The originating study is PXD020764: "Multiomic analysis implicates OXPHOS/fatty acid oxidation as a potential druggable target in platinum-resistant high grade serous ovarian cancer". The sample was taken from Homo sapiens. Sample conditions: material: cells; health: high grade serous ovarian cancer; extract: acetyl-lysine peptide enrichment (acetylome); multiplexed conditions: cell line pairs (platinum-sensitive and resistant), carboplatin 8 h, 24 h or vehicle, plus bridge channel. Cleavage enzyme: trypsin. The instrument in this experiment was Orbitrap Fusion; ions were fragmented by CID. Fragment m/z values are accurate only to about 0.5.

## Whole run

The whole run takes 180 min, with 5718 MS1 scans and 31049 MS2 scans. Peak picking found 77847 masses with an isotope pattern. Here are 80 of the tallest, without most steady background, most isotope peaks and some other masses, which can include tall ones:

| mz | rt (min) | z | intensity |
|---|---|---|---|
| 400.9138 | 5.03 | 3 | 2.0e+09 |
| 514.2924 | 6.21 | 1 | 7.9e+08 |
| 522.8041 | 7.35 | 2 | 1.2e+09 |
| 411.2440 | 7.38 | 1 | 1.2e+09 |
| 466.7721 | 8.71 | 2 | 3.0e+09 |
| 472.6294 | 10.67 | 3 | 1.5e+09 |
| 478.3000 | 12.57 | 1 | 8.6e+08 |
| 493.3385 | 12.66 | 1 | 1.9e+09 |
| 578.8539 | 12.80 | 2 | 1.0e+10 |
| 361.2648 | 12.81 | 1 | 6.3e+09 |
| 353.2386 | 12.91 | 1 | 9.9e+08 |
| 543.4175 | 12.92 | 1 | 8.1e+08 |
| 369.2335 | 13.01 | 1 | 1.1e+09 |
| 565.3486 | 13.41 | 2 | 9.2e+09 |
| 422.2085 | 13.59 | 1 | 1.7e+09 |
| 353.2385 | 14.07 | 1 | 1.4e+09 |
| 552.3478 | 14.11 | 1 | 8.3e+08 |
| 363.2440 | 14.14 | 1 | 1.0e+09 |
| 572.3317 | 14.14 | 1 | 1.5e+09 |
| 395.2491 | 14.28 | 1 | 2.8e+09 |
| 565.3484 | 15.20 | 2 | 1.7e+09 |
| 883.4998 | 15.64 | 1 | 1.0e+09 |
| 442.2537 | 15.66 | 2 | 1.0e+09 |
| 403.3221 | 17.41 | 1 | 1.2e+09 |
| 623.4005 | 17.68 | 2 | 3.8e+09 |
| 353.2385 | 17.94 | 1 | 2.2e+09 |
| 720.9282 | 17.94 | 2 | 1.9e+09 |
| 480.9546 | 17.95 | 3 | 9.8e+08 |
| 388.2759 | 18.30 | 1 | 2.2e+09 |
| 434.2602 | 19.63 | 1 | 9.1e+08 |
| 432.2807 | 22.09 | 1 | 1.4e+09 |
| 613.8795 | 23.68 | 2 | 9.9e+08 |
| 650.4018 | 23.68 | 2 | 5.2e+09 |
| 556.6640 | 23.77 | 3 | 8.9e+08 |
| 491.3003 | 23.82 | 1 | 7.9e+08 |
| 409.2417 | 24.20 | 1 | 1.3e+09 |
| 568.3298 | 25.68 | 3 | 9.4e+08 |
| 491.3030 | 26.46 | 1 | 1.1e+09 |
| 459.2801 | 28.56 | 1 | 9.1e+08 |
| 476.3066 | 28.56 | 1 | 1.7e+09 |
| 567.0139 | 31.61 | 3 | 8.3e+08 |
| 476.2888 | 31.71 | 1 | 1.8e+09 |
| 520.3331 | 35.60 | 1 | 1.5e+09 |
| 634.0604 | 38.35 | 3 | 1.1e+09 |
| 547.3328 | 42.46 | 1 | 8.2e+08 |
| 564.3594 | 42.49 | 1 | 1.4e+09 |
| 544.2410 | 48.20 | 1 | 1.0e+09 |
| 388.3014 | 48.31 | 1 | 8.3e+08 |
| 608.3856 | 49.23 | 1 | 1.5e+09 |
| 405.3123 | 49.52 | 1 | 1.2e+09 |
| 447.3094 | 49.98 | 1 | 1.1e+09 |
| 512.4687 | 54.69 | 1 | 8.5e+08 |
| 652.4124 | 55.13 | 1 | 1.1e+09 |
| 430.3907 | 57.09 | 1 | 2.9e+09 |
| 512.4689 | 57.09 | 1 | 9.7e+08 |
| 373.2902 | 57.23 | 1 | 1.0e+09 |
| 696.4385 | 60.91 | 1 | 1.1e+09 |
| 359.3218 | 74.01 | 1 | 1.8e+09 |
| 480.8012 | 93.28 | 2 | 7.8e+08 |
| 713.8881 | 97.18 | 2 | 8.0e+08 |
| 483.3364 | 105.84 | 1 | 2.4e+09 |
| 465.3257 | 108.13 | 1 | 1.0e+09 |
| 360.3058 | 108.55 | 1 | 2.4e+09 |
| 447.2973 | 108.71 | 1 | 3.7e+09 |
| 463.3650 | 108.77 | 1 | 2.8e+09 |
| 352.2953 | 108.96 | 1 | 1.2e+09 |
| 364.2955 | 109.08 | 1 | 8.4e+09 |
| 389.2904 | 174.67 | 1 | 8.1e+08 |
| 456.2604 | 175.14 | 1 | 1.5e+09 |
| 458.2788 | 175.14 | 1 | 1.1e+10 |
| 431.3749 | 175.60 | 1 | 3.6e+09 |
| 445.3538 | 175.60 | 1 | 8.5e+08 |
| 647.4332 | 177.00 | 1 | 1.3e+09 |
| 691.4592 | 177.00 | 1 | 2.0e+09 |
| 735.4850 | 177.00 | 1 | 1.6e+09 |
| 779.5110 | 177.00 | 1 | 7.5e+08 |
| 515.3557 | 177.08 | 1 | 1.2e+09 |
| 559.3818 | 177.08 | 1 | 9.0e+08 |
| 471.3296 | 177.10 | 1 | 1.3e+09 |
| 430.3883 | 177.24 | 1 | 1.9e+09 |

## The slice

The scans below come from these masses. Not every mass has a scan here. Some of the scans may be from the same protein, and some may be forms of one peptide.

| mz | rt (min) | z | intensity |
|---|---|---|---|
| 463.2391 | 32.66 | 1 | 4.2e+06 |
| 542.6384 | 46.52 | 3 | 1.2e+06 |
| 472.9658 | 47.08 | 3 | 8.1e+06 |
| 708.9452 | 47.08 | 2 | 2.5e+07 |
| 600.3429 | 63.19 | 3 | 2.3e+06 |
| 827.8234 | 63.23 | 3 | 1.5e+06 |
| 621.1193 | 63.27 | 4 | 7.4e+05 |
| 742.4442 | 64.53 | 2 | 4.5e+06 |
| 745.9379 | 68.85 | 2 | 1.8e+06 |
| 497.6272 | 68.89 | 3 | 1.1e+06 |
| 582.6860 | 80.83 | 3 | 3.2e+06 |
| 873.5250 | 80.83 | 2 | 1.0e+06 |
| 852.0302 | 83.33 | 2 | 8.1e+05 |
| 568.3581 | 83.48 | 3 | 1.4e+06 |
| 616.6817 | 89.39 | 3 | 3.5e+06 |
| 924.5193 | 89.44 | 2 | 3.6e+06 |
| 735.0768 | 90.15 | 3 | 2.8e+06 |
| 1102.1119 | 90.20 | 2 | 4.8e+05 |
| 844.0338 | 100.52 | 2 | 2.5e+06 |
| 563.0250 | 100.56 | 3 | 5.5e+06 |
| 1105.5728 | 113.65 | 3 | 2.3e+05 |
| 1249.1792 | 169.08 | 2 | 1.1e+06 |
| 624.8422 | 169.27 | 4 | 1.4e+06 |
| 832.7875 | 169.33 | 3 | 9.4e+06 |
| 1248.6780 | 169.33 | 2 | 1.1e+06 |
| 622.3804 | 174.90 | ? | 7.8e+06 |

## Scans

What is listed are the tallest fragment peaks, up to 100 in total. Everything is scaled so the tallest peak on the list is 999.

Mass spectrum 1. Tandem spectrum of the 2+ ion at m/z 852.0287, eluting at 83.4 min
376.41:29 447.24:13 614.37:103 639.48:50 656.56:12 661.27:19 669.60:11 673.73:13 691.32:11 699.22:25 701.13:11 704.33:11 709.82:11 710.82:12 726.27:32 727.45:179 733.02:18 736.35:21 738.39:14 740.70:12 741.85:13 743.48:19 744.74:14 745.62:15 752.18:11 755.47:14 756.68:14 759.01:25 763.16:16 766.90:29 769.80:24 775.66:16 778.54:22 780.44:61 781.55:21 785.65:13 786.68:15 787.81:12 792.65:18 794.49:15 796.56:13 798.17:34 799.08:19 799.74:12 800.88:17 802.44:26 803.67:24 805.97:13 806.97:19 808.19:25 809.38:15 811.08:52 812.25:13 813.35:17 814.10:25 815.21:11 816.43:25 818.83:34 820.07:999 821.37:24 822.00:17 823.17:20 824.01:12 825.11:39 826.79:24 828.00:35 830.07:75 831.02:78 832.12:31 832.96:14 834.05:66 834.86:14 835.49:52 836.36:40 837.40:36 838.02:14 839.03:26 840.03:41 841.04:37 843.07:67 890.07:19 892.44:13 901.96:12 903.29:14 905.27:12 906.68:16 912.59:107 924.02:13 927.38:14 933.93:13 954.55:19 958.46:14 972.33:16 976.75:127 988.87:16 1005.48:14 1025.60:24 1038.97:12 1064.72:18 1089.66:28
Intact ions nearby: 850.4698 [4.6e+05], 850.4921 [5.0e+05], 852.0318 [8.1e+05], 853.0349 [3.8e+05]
Top hit: [TMT6plex]-TLK[Acetyl]IPAM[Oxidation]TIAK[TMT6plex]
Confidence in the match: 0.90
Protein: 60 kDa heat shock protein, mitochondrial (HSPD1, P10809)
Peak labels: 376.41 -> y1 | 976.75 -> y7 | 1089.66 -> y8 | 614.37 -> b3 | 727.45 -> b4 | 1025.60 -> b7-17

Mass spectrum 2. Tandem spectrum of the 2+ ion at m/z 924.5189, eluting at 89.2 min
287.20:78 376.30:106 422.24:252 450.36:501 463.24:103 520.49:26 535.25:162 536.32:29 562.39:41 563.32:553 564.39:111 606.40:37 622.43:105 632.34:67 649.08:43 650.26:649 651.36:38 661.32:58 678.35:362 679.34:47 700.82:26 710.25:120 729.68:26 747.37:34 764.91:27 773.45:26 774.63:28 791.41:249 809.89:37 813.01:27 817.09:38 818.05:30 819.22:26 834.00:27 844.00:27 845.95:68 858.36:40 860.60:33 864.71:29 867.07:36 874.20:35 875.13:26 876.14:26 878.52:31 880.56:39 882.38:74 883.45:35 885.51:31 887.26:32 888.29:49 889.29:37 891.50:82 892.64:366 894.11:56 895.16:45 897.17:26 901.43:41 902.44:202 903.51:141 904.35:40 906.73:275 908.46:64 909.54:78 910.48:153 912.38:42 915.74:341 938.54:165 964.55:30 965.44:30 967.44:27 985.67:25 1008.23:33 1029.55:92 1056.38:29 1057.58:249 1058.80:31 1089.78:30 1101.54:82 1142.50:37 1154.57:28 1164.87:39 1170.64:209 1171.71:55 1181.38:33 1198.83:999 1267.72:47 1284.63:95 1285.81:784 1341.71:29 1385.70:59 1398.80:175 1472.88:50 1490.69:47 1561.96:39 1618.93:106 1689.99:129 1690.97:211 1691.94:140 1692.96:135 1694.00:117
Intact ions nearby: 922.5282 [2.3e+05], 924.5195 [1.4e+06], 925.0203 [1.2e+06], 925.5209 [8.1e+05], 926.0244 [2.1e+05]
Top hit: [TMT6plex]-GYISPYFINTSK[TMT6plex]
Confidence in the match: 0.99
Protein: 60 kDa heat shock protein, mitochondrial (HSPD1, P10809)
Peak labels: 376.30 -> y1 | 463.24 -> y2 | 564.39 -> y3 | 678.35 -> y4 | 791.41 -> y5 | 938.54 -> y6 | 1101.54 -> y7 | 1198.83 -> y8 | 1285.81 -> y9 | 1398.80 -> y10 | 1561.96 -> y11 | 287.20 -> b1 | 450.36 -> b2 | 563.32 -> b3 | 650.26 -> b4 | 747.37 -> b5 | 910.48 -> b6 | 1057.58 -> b7 | 1170.64 -> b8 | 1284.63 -> b9 | 1385.70 -> b10 | 1472.88 -> b11 | 661.32 -> y4-17 | 773.45 -> y5-18 | 632.34 -> b4-18 | 422.24 -> a2 | 535.25 -> a3 | 622.43 -> a4 | 1029.55 -> a7 | 915.74 -> parent-18^2+ | 651.36 -> b4 iso1 | 679.34 -> y4 iso1 | 1171.71 -> b8 iso1

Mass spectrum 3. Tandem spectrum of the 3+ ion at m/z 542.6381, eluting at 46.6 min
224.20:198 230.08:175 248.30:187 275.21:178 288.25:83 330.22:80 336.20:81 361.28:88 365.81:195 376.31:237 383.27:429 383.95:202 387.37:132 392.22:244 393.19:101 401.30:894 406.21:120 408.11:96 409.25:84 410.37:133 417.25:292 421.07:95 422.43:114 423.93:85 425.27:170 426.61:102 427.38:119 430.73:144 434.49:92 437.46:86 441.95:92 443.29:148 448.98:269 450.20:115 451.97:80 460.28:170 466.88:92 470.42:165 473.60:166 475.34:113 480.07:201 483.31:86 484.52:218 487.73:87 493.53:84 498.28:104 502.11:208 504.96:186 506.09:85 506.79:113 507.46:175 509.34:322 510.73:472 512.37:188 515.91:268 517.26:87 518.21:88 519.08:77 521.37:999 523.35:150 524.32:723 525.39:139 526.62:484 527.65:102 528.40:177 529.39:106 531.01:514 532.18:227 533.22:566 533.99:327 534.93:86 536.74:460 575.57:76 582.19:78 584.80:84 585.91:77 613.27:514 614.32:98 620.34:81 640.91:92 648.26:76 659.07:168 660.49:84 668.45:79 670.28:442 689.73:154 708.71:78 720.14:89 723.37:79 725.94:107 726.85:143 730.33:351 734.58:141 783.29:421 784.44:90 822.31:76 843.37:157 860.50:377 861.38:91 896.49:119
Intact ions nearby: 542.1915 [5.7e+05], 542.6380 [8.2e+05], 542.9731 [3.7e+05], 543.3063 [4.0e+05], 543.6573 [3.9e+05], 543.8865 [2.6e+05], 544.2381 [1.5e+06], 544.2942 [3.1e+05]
Top hit: [TMT6plex]-ETAQAIK[Acetyl]GMHIR
Confidence in the match: 0.99
Protein: Large ribosomal subunit protein uL22 (RPL17, P18621)
Peak labels: 288.25 -> y2 | 425.27 -> y3 | 613.27 -> y5 | 783.29 -> y6 | 392.22 -> y6^2+ | 896.49 -> y7 | 448.98 -> y7^2+ | 460.28 -> b2 | 730.33 -> b5 | 843.37 -> b6 | 422.43 -> b6^2+ | 507.46 -> b7^2+ | 670.28 -> b10^2+ | 536.74 -> parent-18^3+ | 614.32 -> y5 iso1 | 784.44 -> y6 iso1

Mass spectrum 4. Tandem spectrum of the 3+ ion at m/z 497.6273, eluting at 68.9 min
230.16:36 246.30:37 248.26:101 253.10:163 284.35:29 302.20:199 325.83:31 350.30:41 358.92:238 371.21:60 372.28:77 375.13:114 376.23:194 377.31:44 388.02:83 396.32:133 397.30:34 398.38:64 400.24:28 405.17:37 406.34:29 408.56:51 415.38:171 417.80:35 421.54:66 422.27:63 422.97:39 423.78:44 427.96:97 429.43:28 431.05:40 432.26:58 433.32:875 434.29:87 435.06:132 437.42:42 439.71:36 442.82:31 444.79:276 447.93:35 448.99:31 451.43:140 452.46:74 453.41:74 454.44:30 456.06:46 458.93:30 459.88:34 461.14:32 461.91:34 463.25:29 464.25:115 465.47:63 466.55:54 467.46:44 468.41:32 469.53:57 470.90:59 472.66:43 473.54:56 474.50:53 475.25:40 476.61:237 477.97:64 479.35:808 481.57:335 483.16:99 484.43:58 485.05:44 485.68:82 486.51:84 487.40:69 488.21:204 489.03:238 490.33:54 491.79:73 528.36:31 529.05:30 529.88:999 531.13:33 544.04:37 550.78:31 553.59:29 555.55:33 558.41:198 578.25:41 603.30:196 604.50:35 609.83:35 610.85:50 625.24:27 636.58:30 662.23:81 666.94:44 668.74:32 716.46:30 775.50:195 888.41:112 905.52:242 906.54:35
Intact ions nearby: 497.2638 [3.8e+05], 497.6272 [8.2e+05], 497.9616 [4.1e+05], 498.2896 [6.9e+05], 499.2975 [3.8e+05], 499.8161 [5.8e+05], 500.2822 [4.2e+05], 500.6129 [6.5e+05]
Top hit: [TMT6plex]-DDAMLLK[Acetyl]GK[TMT6plex]
Confidence in the match: 0.99
Protein: 60 kDa heat shock protein, mitochondrial (HSPD1, P10809)
Peak labels: 376.23 -> y1 | 433.32 -> y2 | 603.30 -> y3 | 302.20 -> y3^2+ | 716.46 -> y4 | 358.92 -> y4^2+ | 415.38 -> y5^2+ | 531.13 -> b3 | 662.23 -> b4 | 775.50 -> b5 | 388.02 -> b5^2+ | 888.41 -> b6 | 444.79 -> b6^2+ | 529.88 -> b7^2+ | 558.41 -> b8^2+ | 377.31 -> y1 iso1 | 434.29 -> y2 iso1

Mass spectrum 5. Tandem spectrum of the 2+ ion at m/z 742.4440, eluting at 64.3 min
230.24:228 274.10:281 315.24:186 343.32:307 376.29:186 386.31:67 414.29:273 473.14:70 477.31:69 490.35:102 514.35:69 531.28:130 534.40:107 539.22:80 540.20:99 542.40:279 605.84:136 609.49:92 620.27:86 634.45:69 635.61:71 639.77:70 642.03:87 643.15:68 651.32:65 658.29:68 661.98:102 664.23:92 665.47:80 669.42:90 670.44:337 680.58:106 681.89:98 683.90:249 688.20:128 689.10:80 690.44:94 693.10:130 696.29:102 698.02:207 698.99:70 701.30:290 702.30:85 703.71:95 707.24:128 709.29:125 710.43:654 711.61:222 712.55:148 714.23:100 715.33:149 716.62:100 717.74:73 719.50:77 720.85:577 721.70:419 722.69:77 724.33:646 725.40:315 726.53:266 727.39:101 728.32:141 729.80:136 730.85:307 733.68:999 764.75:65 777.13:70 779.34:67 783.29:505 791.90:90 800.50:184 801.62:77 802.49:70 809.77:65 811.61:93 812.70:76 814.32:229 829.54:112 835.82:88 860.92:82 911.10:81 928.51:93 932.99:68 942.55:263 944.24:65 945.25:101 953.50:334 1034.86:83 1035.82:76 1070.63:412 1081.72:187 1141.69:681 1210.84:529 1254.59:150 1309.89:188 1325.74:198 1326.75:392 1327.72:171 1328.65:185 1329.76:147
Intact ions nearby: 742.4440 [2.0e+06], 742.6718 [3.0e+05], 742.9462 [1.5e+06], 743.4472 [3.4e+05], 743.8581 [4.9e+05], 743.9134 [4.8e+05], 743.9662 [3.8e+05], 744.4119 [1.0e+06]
Top hit: [TMT6plex]-LAQQIK[Acetyl]QEVR
Confidence in the match: 0.99
Protein: Bifunctional methylenetetrahydrofolate dehydrogenase/cyclohydrolase, mitochondrial (MTHFD2, P13995)
Peak labels: 274.10 -> y2 | 531.28 -> y4 | 701.30 -> y5 | 942.55 -> y7 | 1070.63 -> y8 | 1141.69 -> y9 | 343.32 -> b1 | 414.29 -> b2 | 542.40 -> b3 | 670.44 -> b4 | 953.50 -> b6 | 477.31 -> b6^2+ | 1081.72 -> b7 | 1210.84 -> b8 | 1309.89 -> b9 | 315.24 -> a1 | 733.68 -> parent-18^2+ | 702.30 -> y5 iso1

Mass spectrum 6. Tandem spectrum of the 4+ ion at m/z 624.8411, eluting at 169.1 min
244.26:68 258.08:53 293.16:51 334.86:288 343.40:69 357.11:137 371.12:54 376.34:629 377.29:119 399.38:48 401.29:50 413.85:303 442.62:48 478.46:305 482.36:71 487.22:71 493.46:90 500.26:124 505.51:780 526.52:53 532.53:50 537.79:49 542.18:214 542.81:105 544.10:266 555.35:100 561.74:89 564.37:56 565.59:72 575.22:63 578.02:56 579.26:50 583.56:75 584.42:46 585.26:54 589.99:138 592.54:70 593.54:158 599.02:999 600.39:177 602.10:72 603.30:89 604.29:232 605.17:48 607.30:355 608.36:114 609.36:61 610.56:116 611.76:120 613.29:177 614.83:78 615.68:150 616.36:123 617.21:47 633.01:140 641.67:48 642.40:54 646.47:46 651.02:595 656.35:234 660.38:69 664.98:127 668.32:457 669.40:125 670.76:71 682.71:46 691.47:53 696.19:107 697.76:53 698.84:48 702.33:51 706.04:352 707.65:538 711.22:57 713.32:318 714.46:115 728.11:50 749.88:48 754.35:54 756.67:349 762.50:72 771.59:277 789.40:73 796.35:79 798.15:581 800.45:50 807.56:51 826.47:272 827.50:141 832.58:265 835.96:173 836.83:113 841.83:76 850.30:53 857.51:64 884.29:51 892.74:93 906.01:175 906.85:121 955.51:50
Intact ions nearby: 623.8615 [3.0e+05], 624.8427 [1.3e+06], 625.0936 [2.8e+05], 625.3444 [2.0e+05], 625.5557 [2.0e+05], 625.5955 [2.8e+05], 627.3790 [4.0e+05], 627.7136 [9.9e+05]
Top hit: [TMT6plex]-IQEIIEQLDVTTSEYEK[TMT6plex]
Confidence in the match: 0.99
Protein: 60 kDa heat shock protein, mitochondrial (HSPD1, P10809)
Peak labels: 376.34 -> y1 | 505.51 -> y2 | 668.32 -> y3 | 334.86 -> y3^2+ | 493.46 -> y6^2+ | 593.54 -> y8^2+ | 651.02 -> y9^2+ | 707.65 -> y10^2+ | 771.59 -> y11^2+ | 835.96 -> y12^2+ | 892.74 -> y13^2+ | 600.39 -> b3 | 713.32 -> b4 | 826.47 -> b5 | 955.51 -> b6 | 599.02 -> b8^2+ | 656.35 -> b9^2+ | 706.04 -> b10^2+ | 756.67 -> b11^2+ | 589.99 -> b8-18^2+ | 798.15 -> b12-18^2+ | 906.01 -> b14-18^2+ | 377.29 -> y1 iso1 | 669.40 -> y3 iso1 | 714.46 -> b4 iso1 | 827.50 -> b5 iso1

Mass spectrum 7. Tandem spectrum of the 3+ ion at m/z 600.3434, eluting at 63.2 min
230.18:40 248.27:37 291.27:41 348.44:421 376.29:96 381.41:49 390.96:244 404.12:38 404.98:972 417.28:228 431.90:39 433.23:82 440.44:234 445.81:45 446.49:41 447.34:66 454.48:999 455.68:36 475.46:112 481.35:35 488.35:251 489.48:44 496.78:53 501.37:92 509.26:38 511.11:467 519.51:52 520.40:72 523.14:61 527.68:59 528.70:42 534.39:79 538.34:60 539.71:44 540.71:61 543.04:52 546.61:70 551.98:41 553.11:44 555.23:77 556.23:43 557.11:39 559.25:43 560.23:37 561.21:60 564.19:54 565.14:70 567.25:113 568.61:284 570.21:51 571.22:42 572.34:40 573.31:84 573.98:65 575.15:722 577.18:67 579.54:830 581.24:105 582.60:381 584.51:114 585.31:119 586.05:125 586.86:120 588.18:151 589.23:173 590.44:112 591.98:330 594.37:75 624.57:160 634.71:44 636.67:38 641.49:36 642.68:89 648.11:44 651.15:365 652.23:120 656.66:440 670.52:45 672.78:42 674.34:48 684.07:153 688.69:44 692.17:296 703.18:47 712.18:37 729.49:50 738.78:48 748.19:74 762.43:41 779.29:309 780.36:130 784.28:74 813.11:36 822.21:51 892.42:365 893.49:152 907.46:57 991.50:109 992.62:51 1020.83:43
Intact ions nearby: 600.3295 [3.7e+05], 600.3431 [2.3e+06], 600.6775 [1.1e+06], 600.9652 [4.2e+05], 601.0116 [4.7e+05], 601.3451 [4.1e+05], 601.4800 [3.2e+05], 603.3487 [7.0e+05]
Top hit: [TMT6plex]-TLHNLVIQYAGQGR
Confidence in the match: 0.99
Protein: Kinesin light chain 3 (KLC3, Q6P597)
Peak labels: 417.28 -> y4 | 488.35 -> y5 | 651.15 -> y6 | 779.29 -> y7 | 892.42 -> y8 | 991.50 -> y9 | 581.24 -> b3 | 348.44 -> b4^2+ | 404.98 -> b5^2+ | 907.46 -> b6 | 454.48 -> b6^2+ | 511.11 -> b7^2+ | 575.15 -> b8^2+ | 656.66 -> b9^2+ | 692.17 -> b10^2+ | 489.48 -> y5 iso1 | 652.23 -> y6 iso1 | 780.36 -> y7 iso1 | 893.49 -> y8 iso1 | 992.62 -> y9 iso1

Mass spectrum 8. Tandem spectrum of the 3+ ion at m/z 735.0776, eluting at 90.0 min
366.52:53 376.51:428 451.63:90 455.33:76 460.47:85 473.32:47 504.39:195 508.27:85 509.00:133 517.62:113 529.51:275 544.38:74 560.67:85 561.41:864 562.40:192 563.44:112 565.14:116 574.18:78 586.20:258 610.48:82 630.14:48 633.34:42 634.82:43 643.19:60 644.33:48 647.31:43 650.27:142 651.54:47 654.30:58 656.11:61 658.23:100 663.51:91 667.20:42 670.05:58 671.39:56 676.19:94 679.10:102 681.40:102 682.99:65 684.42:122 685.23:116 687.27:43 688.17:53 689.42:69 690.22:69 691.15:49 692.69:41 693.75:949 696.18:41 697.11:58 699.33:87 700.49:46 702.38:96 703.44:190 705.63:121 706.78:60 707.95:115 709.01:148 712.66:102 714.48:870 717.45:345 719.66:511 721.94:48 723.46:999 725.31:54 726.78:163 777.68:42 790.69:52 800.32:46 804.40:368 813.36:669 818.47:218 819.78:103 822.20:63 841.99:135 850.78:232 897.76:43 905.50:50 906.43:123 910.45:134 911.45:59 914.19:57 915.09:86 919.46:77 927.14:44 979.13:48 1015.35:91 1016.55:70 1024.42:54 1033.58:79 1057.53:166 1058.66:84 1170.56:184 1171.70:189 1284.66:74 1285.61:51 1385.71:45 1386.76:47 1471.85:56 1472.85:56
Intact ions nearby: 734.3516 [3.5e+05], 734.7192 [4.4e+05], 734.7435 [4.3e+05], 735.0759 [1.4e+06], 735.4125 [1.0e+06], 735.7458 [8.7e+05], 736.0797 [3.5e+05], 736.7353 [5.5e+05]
Compared with scan 2, the neutral mass is about 355.19 Da heavier. Recurring here: scan 2's b4, b6, b7, b8, b9, b10, b11 and y1. Moved by the same mass: that scan's y2 to 818.47 (y5 here), y3 to 919.46 (y6 here), y4 to 1033.58 (y7 here).
Top hit: [TMT6plex]-GYISPYFINTSK[Acetyl]GQK[TMT6plex]
Confidence in the match: 0.99
Protein: 60 kDa heat shock protein, mitochondrial (HSPD1, P10809)
Peak labels: 376.51 -> y1 | 504.39 -> y2 | 561.41 -> y3 | 818.47 -> y5 | 919.46 -> y6 | 460.47 -> y6^2+ | 1033.58 -> y7 | 517.62 -> y7^2+ | 647.31 -> y9^2+ | 777.68 -> y11^2+ | 650.27 -> b4 | 910.45 -> b6 | 1057.53 -> b7 | 529.51 -> b7^2+ | 1170.56 -> b8 | 586.20 -> b8^2+ | 1284.66 -> b9 | 1385.71 -> b10 | 693.75 -> b10^2+ | 1472.85 -> b11 | 850.78 -> b13^2+ | 544.38 -> y3-17 | 714.48 -> y4-17 | 508.27 -> y7-18^2+ | 684.42 -> b10-18^2+ | 813.36 -> b12-18^2+ or b12-17^2+ | 562.40 -> y3 iso1 | 911.45 -> b6 iso1 | 1058.66 -> b7 iso1 | 1285.61 -> b9 iso1 | 1386.76 -> b10 iso1

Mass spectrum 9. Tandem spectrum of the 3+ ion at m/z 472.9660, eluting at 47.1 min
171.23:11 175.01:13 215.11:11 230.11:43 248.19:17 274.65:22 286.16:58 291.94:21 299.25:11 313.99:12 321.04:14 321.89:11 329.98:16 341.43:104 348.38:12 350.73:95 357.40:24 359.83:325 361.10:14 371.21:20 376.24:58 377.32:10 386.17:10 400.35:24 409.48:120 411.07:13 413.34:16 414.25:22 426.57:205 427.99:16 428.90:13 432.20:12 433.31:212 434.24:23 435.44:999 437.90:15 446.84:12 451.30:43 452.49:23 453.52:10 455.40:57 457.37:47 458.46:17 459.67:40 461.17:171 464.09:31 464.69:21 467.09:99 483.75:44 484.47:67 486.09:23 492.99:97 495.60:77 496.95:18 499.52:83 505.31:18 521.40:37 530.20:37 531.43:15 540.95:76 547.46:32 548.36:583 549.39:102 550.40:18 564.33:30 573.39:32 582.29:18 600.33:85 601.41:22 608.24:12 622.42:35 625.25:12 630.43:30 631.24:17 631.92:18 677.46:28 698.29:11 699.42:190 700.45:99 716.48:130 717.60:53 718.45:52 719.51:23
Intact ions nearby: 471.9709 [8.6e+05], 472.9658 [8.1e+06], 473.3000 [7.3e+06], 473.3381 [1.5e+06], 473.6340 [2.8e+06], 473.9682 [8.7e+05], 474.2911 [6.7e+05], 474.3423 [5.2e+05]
Top hit: [TMT6plex]-GVITVK[Acetyl]DGK[TMT6plex]
Confidence in the match: 0.99
Protein: 60 kDa heat shock protein, mitochondrial (HSPD1, P10809)
Peak labels: 376.24 -> y1 | 433.31 -> y2 | 548.36 -> y3 | 359.83 -> y4^2+ | 409.48 -> y5^2+ | 600.33 -> b4 | 699.42 -> b5 | 435.44 -> b6^2+ | 492.99 -> b7^2+ | 521.40 -> b8^2+ | 341.43 -> b5-18^2+ | 350.73 -> b5^2+ or y4-18^2+ | 467.09 -> parent-18^3+ | 377.32 -> y1 iso1 | 434.24 -> y2 iso1 | 549.39 -> y3 iso1 | 601.41 -> b4 iso1 | 700.45 -> b5 iso1

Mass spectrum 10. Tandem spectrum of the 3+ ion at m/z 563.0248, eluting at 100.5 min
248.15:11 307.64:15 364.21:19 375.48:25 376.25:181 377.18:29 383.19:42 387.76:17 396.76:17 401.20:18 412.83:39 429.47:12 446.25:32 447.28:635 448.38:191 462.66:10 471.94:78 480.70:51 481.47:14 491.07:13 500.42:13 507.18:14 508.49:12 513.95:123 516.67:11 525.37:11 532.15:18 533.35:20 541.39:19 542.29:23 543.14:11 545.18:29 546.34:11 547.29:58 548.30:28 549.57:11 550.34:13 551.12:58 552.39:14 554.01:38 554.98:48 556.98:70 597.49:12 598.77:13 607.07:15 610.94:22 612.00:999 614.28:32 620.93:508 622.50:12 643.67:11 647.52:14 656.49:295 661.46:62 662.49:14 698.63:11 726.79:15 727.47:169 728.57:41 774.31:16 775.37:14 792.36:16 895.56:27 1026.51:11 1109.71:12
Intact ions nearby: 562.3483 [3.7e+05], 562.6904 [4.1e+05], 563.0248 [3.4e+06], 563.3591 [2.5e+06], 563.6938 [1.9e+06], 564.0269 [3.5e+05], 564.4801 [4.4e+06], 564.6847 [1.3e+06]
Relative to scan 1, this peptide measures about 15.99 Da lighter. Recurring here: that scan's b3, b4 and y1.
Top hit: [TMT6plex]-TLK[Acetyl]IPAMTIAK[TMT6plex]
Confidence in the match: 0.99
Protein: 60 kDa heat shock protein, mitochondrial (HSPD1, P10809)
Peak labels: 376.25 -> y1 | 447.28 -> y2 | 661.46 -> y4 | 480.70 -> y7^2+ | 614.28 -> b3 | 727.47 -> b4 | 412.83 -> b5^2+ | 895.56 -> b6 | 513.95 -> b7^2+ | 620.93 -> b9^2+ | 656.49 -> b10^2+ | 542.29 -> y3-18 | 471.94 -> y7-18^2+ | 612.00 -> b9-18^2+ | 556.98 -> parent-18^3+ | 377.18 -> y1 iso1 | 543.14 -> y3-18 iso1 | 662.49 -> y4 iso1 | 728.57 -> b4 iso1

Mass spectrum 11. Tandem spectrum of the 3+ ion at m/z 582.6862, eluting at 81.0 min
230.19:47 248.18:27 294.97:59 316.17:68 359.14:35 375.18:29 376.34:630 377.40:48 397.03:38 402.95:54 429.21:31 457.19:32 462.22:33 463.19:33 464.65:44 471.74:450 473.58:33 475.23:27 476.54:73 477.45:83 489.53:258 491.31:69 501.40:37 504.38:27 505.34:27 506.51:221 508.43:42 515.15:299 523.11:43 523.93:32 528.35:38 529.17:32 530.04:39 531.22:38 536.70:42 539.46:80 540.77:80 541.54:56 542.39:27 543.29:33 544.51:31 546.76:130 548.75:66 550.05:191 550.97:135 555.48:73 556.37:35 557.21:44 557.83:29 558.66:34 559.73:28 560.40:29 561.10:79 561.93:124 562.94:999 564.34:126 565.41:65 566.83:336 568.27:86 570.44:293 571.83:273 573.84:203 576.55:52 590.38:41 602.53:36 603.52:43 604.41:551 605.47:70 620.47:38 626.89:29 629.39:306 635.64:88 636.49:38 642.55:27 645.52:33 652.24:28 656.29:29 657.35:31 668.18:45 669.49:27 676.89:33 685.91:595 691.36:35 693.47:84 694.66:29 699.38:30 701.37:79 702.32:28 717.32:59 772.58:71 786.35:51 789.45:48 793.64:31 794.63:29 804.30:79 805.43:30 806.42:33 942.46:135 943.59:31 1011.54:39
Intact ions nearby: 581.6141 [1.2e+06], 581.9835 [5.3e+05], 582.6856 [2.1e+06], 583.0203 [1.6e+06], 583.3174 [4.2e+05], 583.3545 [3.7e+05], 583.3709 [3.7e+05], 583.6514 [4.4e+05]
Top hit: [TMT6plex]-DGVTVAK[Acetyl]SIDLK[TMT6plex]
Confidence in the match: 0.99
Protein: 60 kDa heat shock protein, mitochondrial (HSPD1, P10809)
Peak labels: 376.34 -> y1 | 489.53 -> y2 | 604.41 -> y3 | 501.40 -> b3 | 772.58 -> b6 | 942.46 -> b7 | 471.74 -> b7^2+ | 571.83 -> b9^2+ | 629.39 -> b10^2+ | 685.91 -> b11^2+ | 506.51 -> b8-18^2+ | 562.94 -> b9-18^2+ | 515.15 -> b8^2+ or y7-17^2+ | 564.34 -> y8-17^2+ or y8-18^2+ | 377.40 -> y1 iso1 | 605.47 -> y3 iso1 | 943.59 -> b7 iso1

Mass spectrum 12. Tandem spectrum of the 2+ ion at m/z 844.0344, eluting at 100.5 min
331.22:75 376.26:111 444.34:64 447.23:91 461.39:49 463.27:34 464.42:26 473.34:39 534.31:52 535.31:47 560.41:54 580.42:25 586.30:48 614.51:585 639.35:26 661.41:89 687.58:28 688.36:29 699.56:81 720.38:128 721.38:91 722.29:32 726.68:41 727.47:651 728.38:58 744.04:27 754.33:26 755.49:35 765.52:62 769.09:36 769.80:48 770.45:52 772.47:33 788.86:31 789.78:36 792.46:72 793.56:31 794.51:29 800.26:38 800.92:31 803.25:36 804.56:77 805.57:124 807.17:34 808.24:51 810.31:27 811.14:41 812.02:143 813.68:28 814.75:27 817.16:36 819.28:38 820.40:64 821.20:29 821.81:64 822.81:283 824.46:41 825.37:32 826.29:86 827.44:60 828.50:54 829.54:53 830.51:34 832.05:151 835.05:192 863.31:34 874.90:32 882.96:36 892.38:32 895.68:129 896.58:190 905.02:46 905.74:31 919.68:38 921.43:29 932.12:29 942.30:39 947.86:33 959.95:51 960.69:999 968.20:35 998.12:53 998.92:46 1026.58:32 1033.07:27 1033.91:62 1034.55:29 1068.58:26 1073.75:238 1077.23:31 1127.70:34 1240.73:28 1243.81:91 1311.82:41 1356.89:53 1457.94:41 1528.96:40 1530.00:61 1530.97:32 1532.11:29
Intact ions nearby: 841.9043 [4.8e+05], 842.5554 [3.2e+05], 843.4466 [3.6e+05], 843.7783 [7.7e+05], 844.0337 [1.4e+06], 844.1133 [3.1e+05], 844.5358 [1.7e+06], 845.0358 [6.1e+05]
Same neutral mass as scan 10, in a different charge state and at about the same time. The peaks in common include that scan's b3, b4, b6, y1, y2 and y4.
Top hit: [TMT6plex]-TLK[Acetyl]IPAMTIAK[TMT6plex]
Confidence in the match: 0.99
Protein: 60 kDa heat shock protein, mitochondrial (HSPD1, P10809)
Peak labels: 376.26 -> y1 | 447.23 -> y2 | 560.41 -> y3 | 661.41 -> y4 | 792.46 -> y5 | 960.69 -> y7 | 1073.75 -> y8 | 1243.81 -> y9 | 1356.89 -> y10 | 331.22 -> b1 | 444.34 -> b2 | 614.51 -> b3 | 727.47 -> b4 | 824.46 -> b5 | 895.68 -> b6 | 1026.58 -> b7 | 1127.70 -> b8 | 1240.73 -> b9 | 1311.82 -> b10 | 699.56 -> a4 | 835.05 -> parent-18^2+ | 728.38 -> b4 iso1 | 793.56 -> y5 iso1

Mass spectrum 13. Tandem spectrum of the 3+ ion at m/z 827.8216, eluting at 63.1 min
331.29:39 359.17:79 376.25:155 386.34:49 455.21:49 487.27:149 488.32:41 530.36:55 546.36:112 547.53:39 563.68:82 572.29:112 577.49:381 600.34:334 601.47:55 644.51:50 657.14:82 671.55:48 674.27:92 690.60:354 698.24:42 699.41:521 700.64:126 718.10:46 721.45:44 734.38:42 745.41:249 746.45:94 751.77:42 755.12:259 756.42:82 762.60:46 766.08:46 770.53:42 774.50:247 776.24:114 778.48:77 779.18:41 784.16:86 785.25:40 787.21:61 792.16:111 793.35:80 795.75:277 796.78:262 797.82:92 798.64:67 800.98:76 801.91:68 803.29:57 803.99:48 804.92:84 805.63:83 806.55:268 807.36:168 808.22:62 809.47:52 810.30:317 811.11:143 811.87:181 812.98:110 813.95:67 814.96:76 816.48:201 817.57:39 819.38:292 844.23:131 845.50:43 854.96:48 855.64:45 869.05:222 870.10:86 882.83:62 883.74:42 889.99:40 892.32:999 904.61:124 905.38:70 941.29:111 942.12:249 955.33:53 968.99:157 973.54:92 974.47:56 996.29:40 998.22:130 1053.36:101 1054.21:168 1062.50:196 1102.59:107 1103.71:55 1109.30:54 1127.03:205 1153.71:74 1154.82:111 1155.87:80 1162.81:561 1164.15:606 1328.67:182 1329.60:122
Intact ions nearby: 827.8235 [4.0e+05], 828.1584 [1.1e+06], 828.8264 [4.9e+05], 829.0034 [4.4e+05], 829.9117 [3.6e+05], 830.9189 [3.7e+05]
Top hit: [TMT6plex]-EQIVPK[TMT6plex]PEEEVAQK[Acetyl]K[TMT6plex]
Confidence in the match: 0.99
Protein: Large ribosomal subunit protein uL22 (RPL17, P18621)
Peak labels: 376.25 -> y1 | 546.36 -> y2 | 745.41 -> y4 | 973.54 -> y6 | 1102.59 -> y7 | 1328.67 -> y9 | 892.32 -> y11^2+ | 998.22 -> y13^2+ | 359.17 -> b1 | 487.27 -> b2 | 600.34 -> b3 | 699.41 -> b4 | 1153.71 -> b6 | 577.49 -> b6^2+ | 690.60 -> b8^2+ | 755.12 -> b9^2+ | 819.38 -> b10^2+ | 869.05 -> b11^2+ | 904.61 -> b12^2+ | 968.99 -> b13^2+ | 778.48 -> b5-18 | 331.29 -> a1 | 572.29 -> a3 | 488.32 -> b2 iso1 | 547.53 -> y2 iso1 | 601.47 -> b3 iso1 | 746.45 -> y4 iso1 | 974.47 -> y6 iso1 | 1103.71 -> y7 iso1 | 1329.60 -> y9 iso1

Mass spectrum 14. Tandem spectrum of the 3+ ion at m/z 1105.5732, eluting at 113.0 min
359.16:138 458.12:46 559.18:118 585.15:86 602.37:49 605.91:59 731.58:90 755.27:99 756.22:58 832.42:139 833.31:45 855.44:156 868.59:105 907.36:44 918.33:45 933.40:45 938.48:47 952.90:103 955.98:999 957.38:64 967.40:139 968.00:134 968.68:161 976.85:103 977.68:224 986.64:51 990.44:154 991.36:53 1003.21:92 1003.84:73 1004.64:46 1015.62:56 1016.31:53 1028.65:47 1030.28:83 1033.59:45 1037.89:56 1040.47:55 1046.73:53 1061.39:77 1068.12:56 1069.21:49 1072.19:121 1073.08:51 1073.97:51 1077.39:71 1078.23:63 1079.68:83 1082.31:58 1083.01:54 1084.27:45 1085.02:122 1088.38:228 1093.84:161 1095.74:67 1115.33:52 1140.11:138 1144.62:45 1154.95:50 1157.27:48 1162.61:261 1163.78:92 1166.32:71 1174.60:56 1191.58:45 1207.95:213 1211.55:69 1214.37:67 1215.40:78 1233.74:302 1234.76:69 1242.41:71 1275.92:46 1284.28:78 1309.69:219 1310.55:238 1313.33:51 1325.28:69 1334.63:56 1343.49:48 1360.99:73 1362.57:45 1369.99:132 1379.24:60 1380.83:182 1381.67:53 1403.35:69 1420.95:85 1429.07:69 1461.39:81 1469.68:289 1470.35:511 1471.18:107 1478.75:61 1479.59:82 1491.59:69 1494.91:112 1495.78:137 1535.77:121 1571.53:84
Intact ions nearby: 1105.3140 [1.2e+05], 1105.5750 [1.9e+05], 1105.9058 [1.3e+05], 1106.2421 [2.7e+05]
Top hit: [TMT6plex]-NIGAK[Acetyl]LVQDVANNTNEEAGDGTTTATVLAR
Confidence in the match: 0.99
Protein: 60 kDa heat shock protein, mitochondrial (HSPD1, P10809)
Peak labels: 359.16 -> y3 | 458.12 -> y4 | 559.18 -> y5 | 731.58 -> y7 | 832.42 -> y8 | 933.40 -> y9 | 990.44 -> y10 | 1162.61 -> y12 | 1233.74 -> y13 | 1362.57 -> y14 | 1491.59 -> y15 | 1174.60 -> y23^2+ | 585.15 -> b4 | 755.27 -> b5 | 868.59 -> b6 | 967.40 -> b7 | 1095.74 -> b8 | 1309.69 -> b10 | 1380.83 -> b11 | 1494.91 -> b12 | 855.44 -> b14^2+ | 976.85 -> b16^2+ | 1191.58 -> b21^2+ | 1478.75 -> b27^2+ | 1535.77 -> b28^2+ | 1144.62 -> y12-18 | 1469.68 -> b27-18^2+ | 968.00 -> y19^2+ or b16-18^2+ | 756.22 -> b5 iso1 | 833.31 -> y8 iso1 | 991.36 -> y10 iso1 | 1163.78 -> y12 iso1 | 1234.76 -> y13 iso1 | 1381.67 -> b11 iso1

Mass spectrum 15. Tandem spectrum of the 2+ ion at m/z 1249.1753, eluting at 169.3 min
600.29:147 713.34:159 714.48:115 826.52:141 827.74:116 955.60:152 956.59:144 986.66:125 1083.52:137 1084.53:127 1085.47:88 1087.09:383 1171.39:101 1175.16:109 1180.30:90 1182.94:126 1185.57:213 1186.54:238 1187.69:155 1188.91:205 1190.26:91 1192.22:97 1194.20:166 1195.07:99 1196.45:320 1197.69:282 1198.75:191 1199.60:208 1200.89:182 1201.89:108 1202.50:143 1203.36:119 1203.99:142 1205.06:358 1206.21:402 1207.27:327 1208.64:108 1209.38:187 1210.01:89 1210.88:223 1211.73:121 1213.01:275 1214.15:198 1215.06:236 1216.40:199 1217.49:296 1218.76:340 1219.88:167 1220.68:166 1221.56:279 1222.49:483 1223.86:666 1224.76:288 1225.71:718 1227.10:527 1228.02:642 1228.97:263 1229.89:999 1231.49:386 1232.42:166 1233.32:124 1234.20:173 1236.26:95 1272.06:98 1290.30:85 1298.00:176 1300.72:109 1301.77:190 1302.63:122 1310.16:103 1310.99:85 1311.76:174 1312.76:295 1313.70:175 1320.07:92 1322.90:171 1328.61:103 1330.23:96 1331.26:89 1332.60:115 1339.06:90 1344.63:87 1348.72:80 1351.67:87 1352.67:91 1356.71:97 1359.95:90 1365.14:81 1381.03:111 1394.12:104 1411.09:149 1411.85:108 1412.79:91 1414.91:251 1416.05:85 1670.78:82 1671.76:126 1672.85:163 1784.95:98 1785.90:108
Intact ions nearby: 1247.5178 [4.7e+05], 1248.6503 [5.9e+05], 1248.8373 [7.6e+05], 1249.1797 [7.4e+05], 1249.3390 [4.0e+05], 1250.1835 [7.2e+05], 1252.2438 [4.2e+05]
Top hit: unassigned

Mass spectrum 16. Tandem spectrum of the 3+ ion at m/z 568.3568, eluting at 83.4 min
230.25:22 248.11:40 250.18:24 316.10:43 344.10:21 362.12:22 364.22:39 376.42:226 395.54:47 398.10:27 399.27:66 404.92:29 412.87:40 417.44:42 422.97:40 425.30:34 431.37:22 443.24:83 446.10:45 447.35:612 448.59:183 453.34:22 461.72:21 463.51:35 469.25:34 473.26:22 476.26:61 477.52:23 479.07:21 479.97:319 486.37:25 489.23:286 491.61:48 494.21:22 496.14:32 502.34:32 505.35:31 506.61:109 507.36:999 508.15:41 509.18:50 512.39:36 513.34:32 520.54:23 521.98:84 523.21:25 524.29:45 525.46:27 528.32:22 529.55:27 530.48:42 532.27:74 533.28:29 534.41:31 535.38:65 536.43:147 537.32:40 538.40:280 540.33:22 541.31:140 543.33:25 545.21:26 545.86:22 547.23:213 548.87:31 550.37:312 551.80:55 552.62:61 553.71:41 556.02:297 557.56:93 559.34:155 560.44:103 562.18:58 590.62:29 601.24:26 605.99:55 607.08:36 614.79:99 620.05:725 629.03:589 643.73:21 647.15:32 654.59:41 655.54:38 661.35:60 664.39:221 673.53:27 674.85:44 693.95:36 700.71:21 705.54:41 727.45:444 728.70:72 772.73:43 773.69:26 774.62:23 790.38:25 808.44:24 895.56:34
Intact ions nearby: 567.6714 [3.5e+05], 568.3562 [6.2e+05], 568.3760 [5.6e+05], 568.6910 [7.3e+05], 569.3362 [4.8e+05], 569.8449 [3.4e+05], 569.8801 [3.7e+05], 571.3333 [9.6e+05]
Compared with scan 12, the neutral mass is about 15.99 Da heavier. Shared peaks include scan 12's b4, b6, y1 and y2. Moved by the same mass: that scan's y5 to 808.44.
Top hit: [TMT6plex]-TLK[Acetyl]IPAM[Oxidation]TIAK[TMT6plex]
Confidence in the match: 0.99
Protein: 60 kDa heat shock protein, mitochondrial (HSPD1, P10809)
Peak labels: 376.42 -> y1 | 447.35 -> y2 | 808.44 -> y5 | 489.23 -> y7^2+ | 727.45 -> b4 | 895.56 -> b6 | 521.98 -> b7^2+ | 629.03 -> b9^2+ | 664.39 -> b10^2+ | 479.97 -> y7-18^2+ | 536.43 -> y8-18^2+ | 620.05 -> b9-18^2+

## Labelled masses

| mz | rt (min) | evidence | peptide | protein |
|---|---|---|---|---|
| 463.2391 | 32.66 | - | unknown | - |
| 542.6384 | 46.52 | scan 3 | [TMT6plex]-ETAQAIK[Acetyl]GMHIR | RPL17 |
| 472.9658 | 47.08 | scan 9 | [TMT6plex]-GVITVK[Acetyl]DGK[TMT6plex] | HSPD1 |
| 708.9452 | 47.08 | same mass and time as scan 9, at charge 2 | [TMT6plex]-GVITVK[Acetyl]DGK[TMT6plex] | HSPD1 |
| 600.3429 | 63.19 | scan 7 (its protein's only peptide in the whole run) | [TMT6plex]-TLHNLVIQYAGQGR | KLC3 (rests on one peptide) |
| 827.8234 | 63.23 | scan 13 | [TMT6plex]-EQIVPK[TMT6plex]PEEEVAQK[Acetyl]K[TMT6plex] | RPL17 |
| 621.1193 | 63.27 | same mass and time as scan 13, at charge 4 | [TMT6plex]-EQIVPK[TMT6plex]PEEEVAQK[Acetyl]K[TMT6plex] | RPL17 |
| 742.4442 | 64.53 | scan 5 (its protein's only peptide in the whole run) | [TMT6plex]-LAQQIK[Acetyl]QEVR | MTHFD2 (rests on one peptide) |
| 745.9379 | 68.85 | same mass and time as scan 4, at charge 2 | [TMT6plex]-DDAMLLK[Acetyl]GK[TMT6plex] | HSPD1 |
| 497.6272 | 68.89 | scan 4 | [TMT6plex]-DDAMLLK[Acetyl]GK[TMT6plex] | HSPD1 |
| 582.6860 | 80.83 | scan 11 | [TMT6plex]-DGVTVAK[Acetyl]SIDLK[TMT6plex] | HSPD1 |
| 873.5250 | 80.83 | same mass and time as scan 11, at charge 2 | [TMT6plex]-DGVTVAK[Acetyl]SIDLK[TMT6plex] | HSPD1 |
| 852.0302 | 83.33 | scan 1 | [TMT6plex]-TLK[Acetyl]IPAM[Oxidation]TIAK[TMT6plex] | HSPD1 |
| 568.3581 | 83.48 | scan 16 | [TMT6plex]-TLK[Acetyl]IPAM[Oxidation]TIAK[TMT6plex] | HSPD1 |
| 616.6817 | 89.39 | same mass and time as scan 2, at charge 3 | [TMT6plex]-GYISPYFINTSK[TMT6plex] | HSPD1 |
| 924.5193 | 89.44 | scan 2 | [TMT6plex]-GYISPYFINTSK[TMT6plex] | HSPD1 |
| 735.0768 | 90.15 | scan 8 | [TMT6plex]-GYISPYFINTSK[Acetyl]GQK[TMT6plex] | HSPD1 |
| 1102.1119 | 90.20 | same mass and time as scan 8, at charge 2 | [TMT6plex]-GYISPYFINTSK[Acetyl]GQK[TMT6plex] | HSPD1 |
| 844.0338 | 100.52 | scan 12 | [TMT6plex]-TLK[Acetyl]IPAMTIAK[TMT6plex] | HSPD1 |
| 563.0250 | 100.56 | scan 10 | [TMT6plex]-TLK[Acetyl]IPAMTIAK[TMT6plex] | HSPD1 |
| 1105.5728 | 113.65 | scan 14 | [TMT6plex]-NIGAK[Acetyl]LVQDVANNTNEEAGDGTTTATVLAR | HSPD1 |
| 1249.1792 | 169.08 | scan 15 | unknown | - |
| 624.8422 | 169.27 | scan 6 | [TMT6plex]-IQEIIEQLDVTTSEYEK[TMT6plex] | HSPD1 |
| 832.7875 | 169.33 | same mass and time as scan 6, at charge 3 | [TMT6plex]-IQEIIEQLDVTTSEYEK[TMT6plex] | HSPD1 |
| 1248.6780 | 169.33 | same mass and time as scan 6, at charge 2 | [TMT6plex]-IQEIIEQLDVTTSEYEK[TMT6plex] | HSPD1 |
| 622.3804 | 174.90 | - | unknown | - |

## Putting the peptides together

- Scans 1, 2, 4, 6, 8, 9, 10, 11, 12, 14 and 16: 8 peptides of 60 kDa heat shock protein, mitochondrial (HSPD1, P10809). These scans cover residues 76-87, 92-121, 197-205, 222-236, 353-361, 371-387 and 471-481 of its 573 residues.
- Scans 3 and 13: 2 peptides of Large ribosomal subunit protein uL22 (RPL17, P18621). These scans cover residues 31-42 and 154-168 of its 184 residues.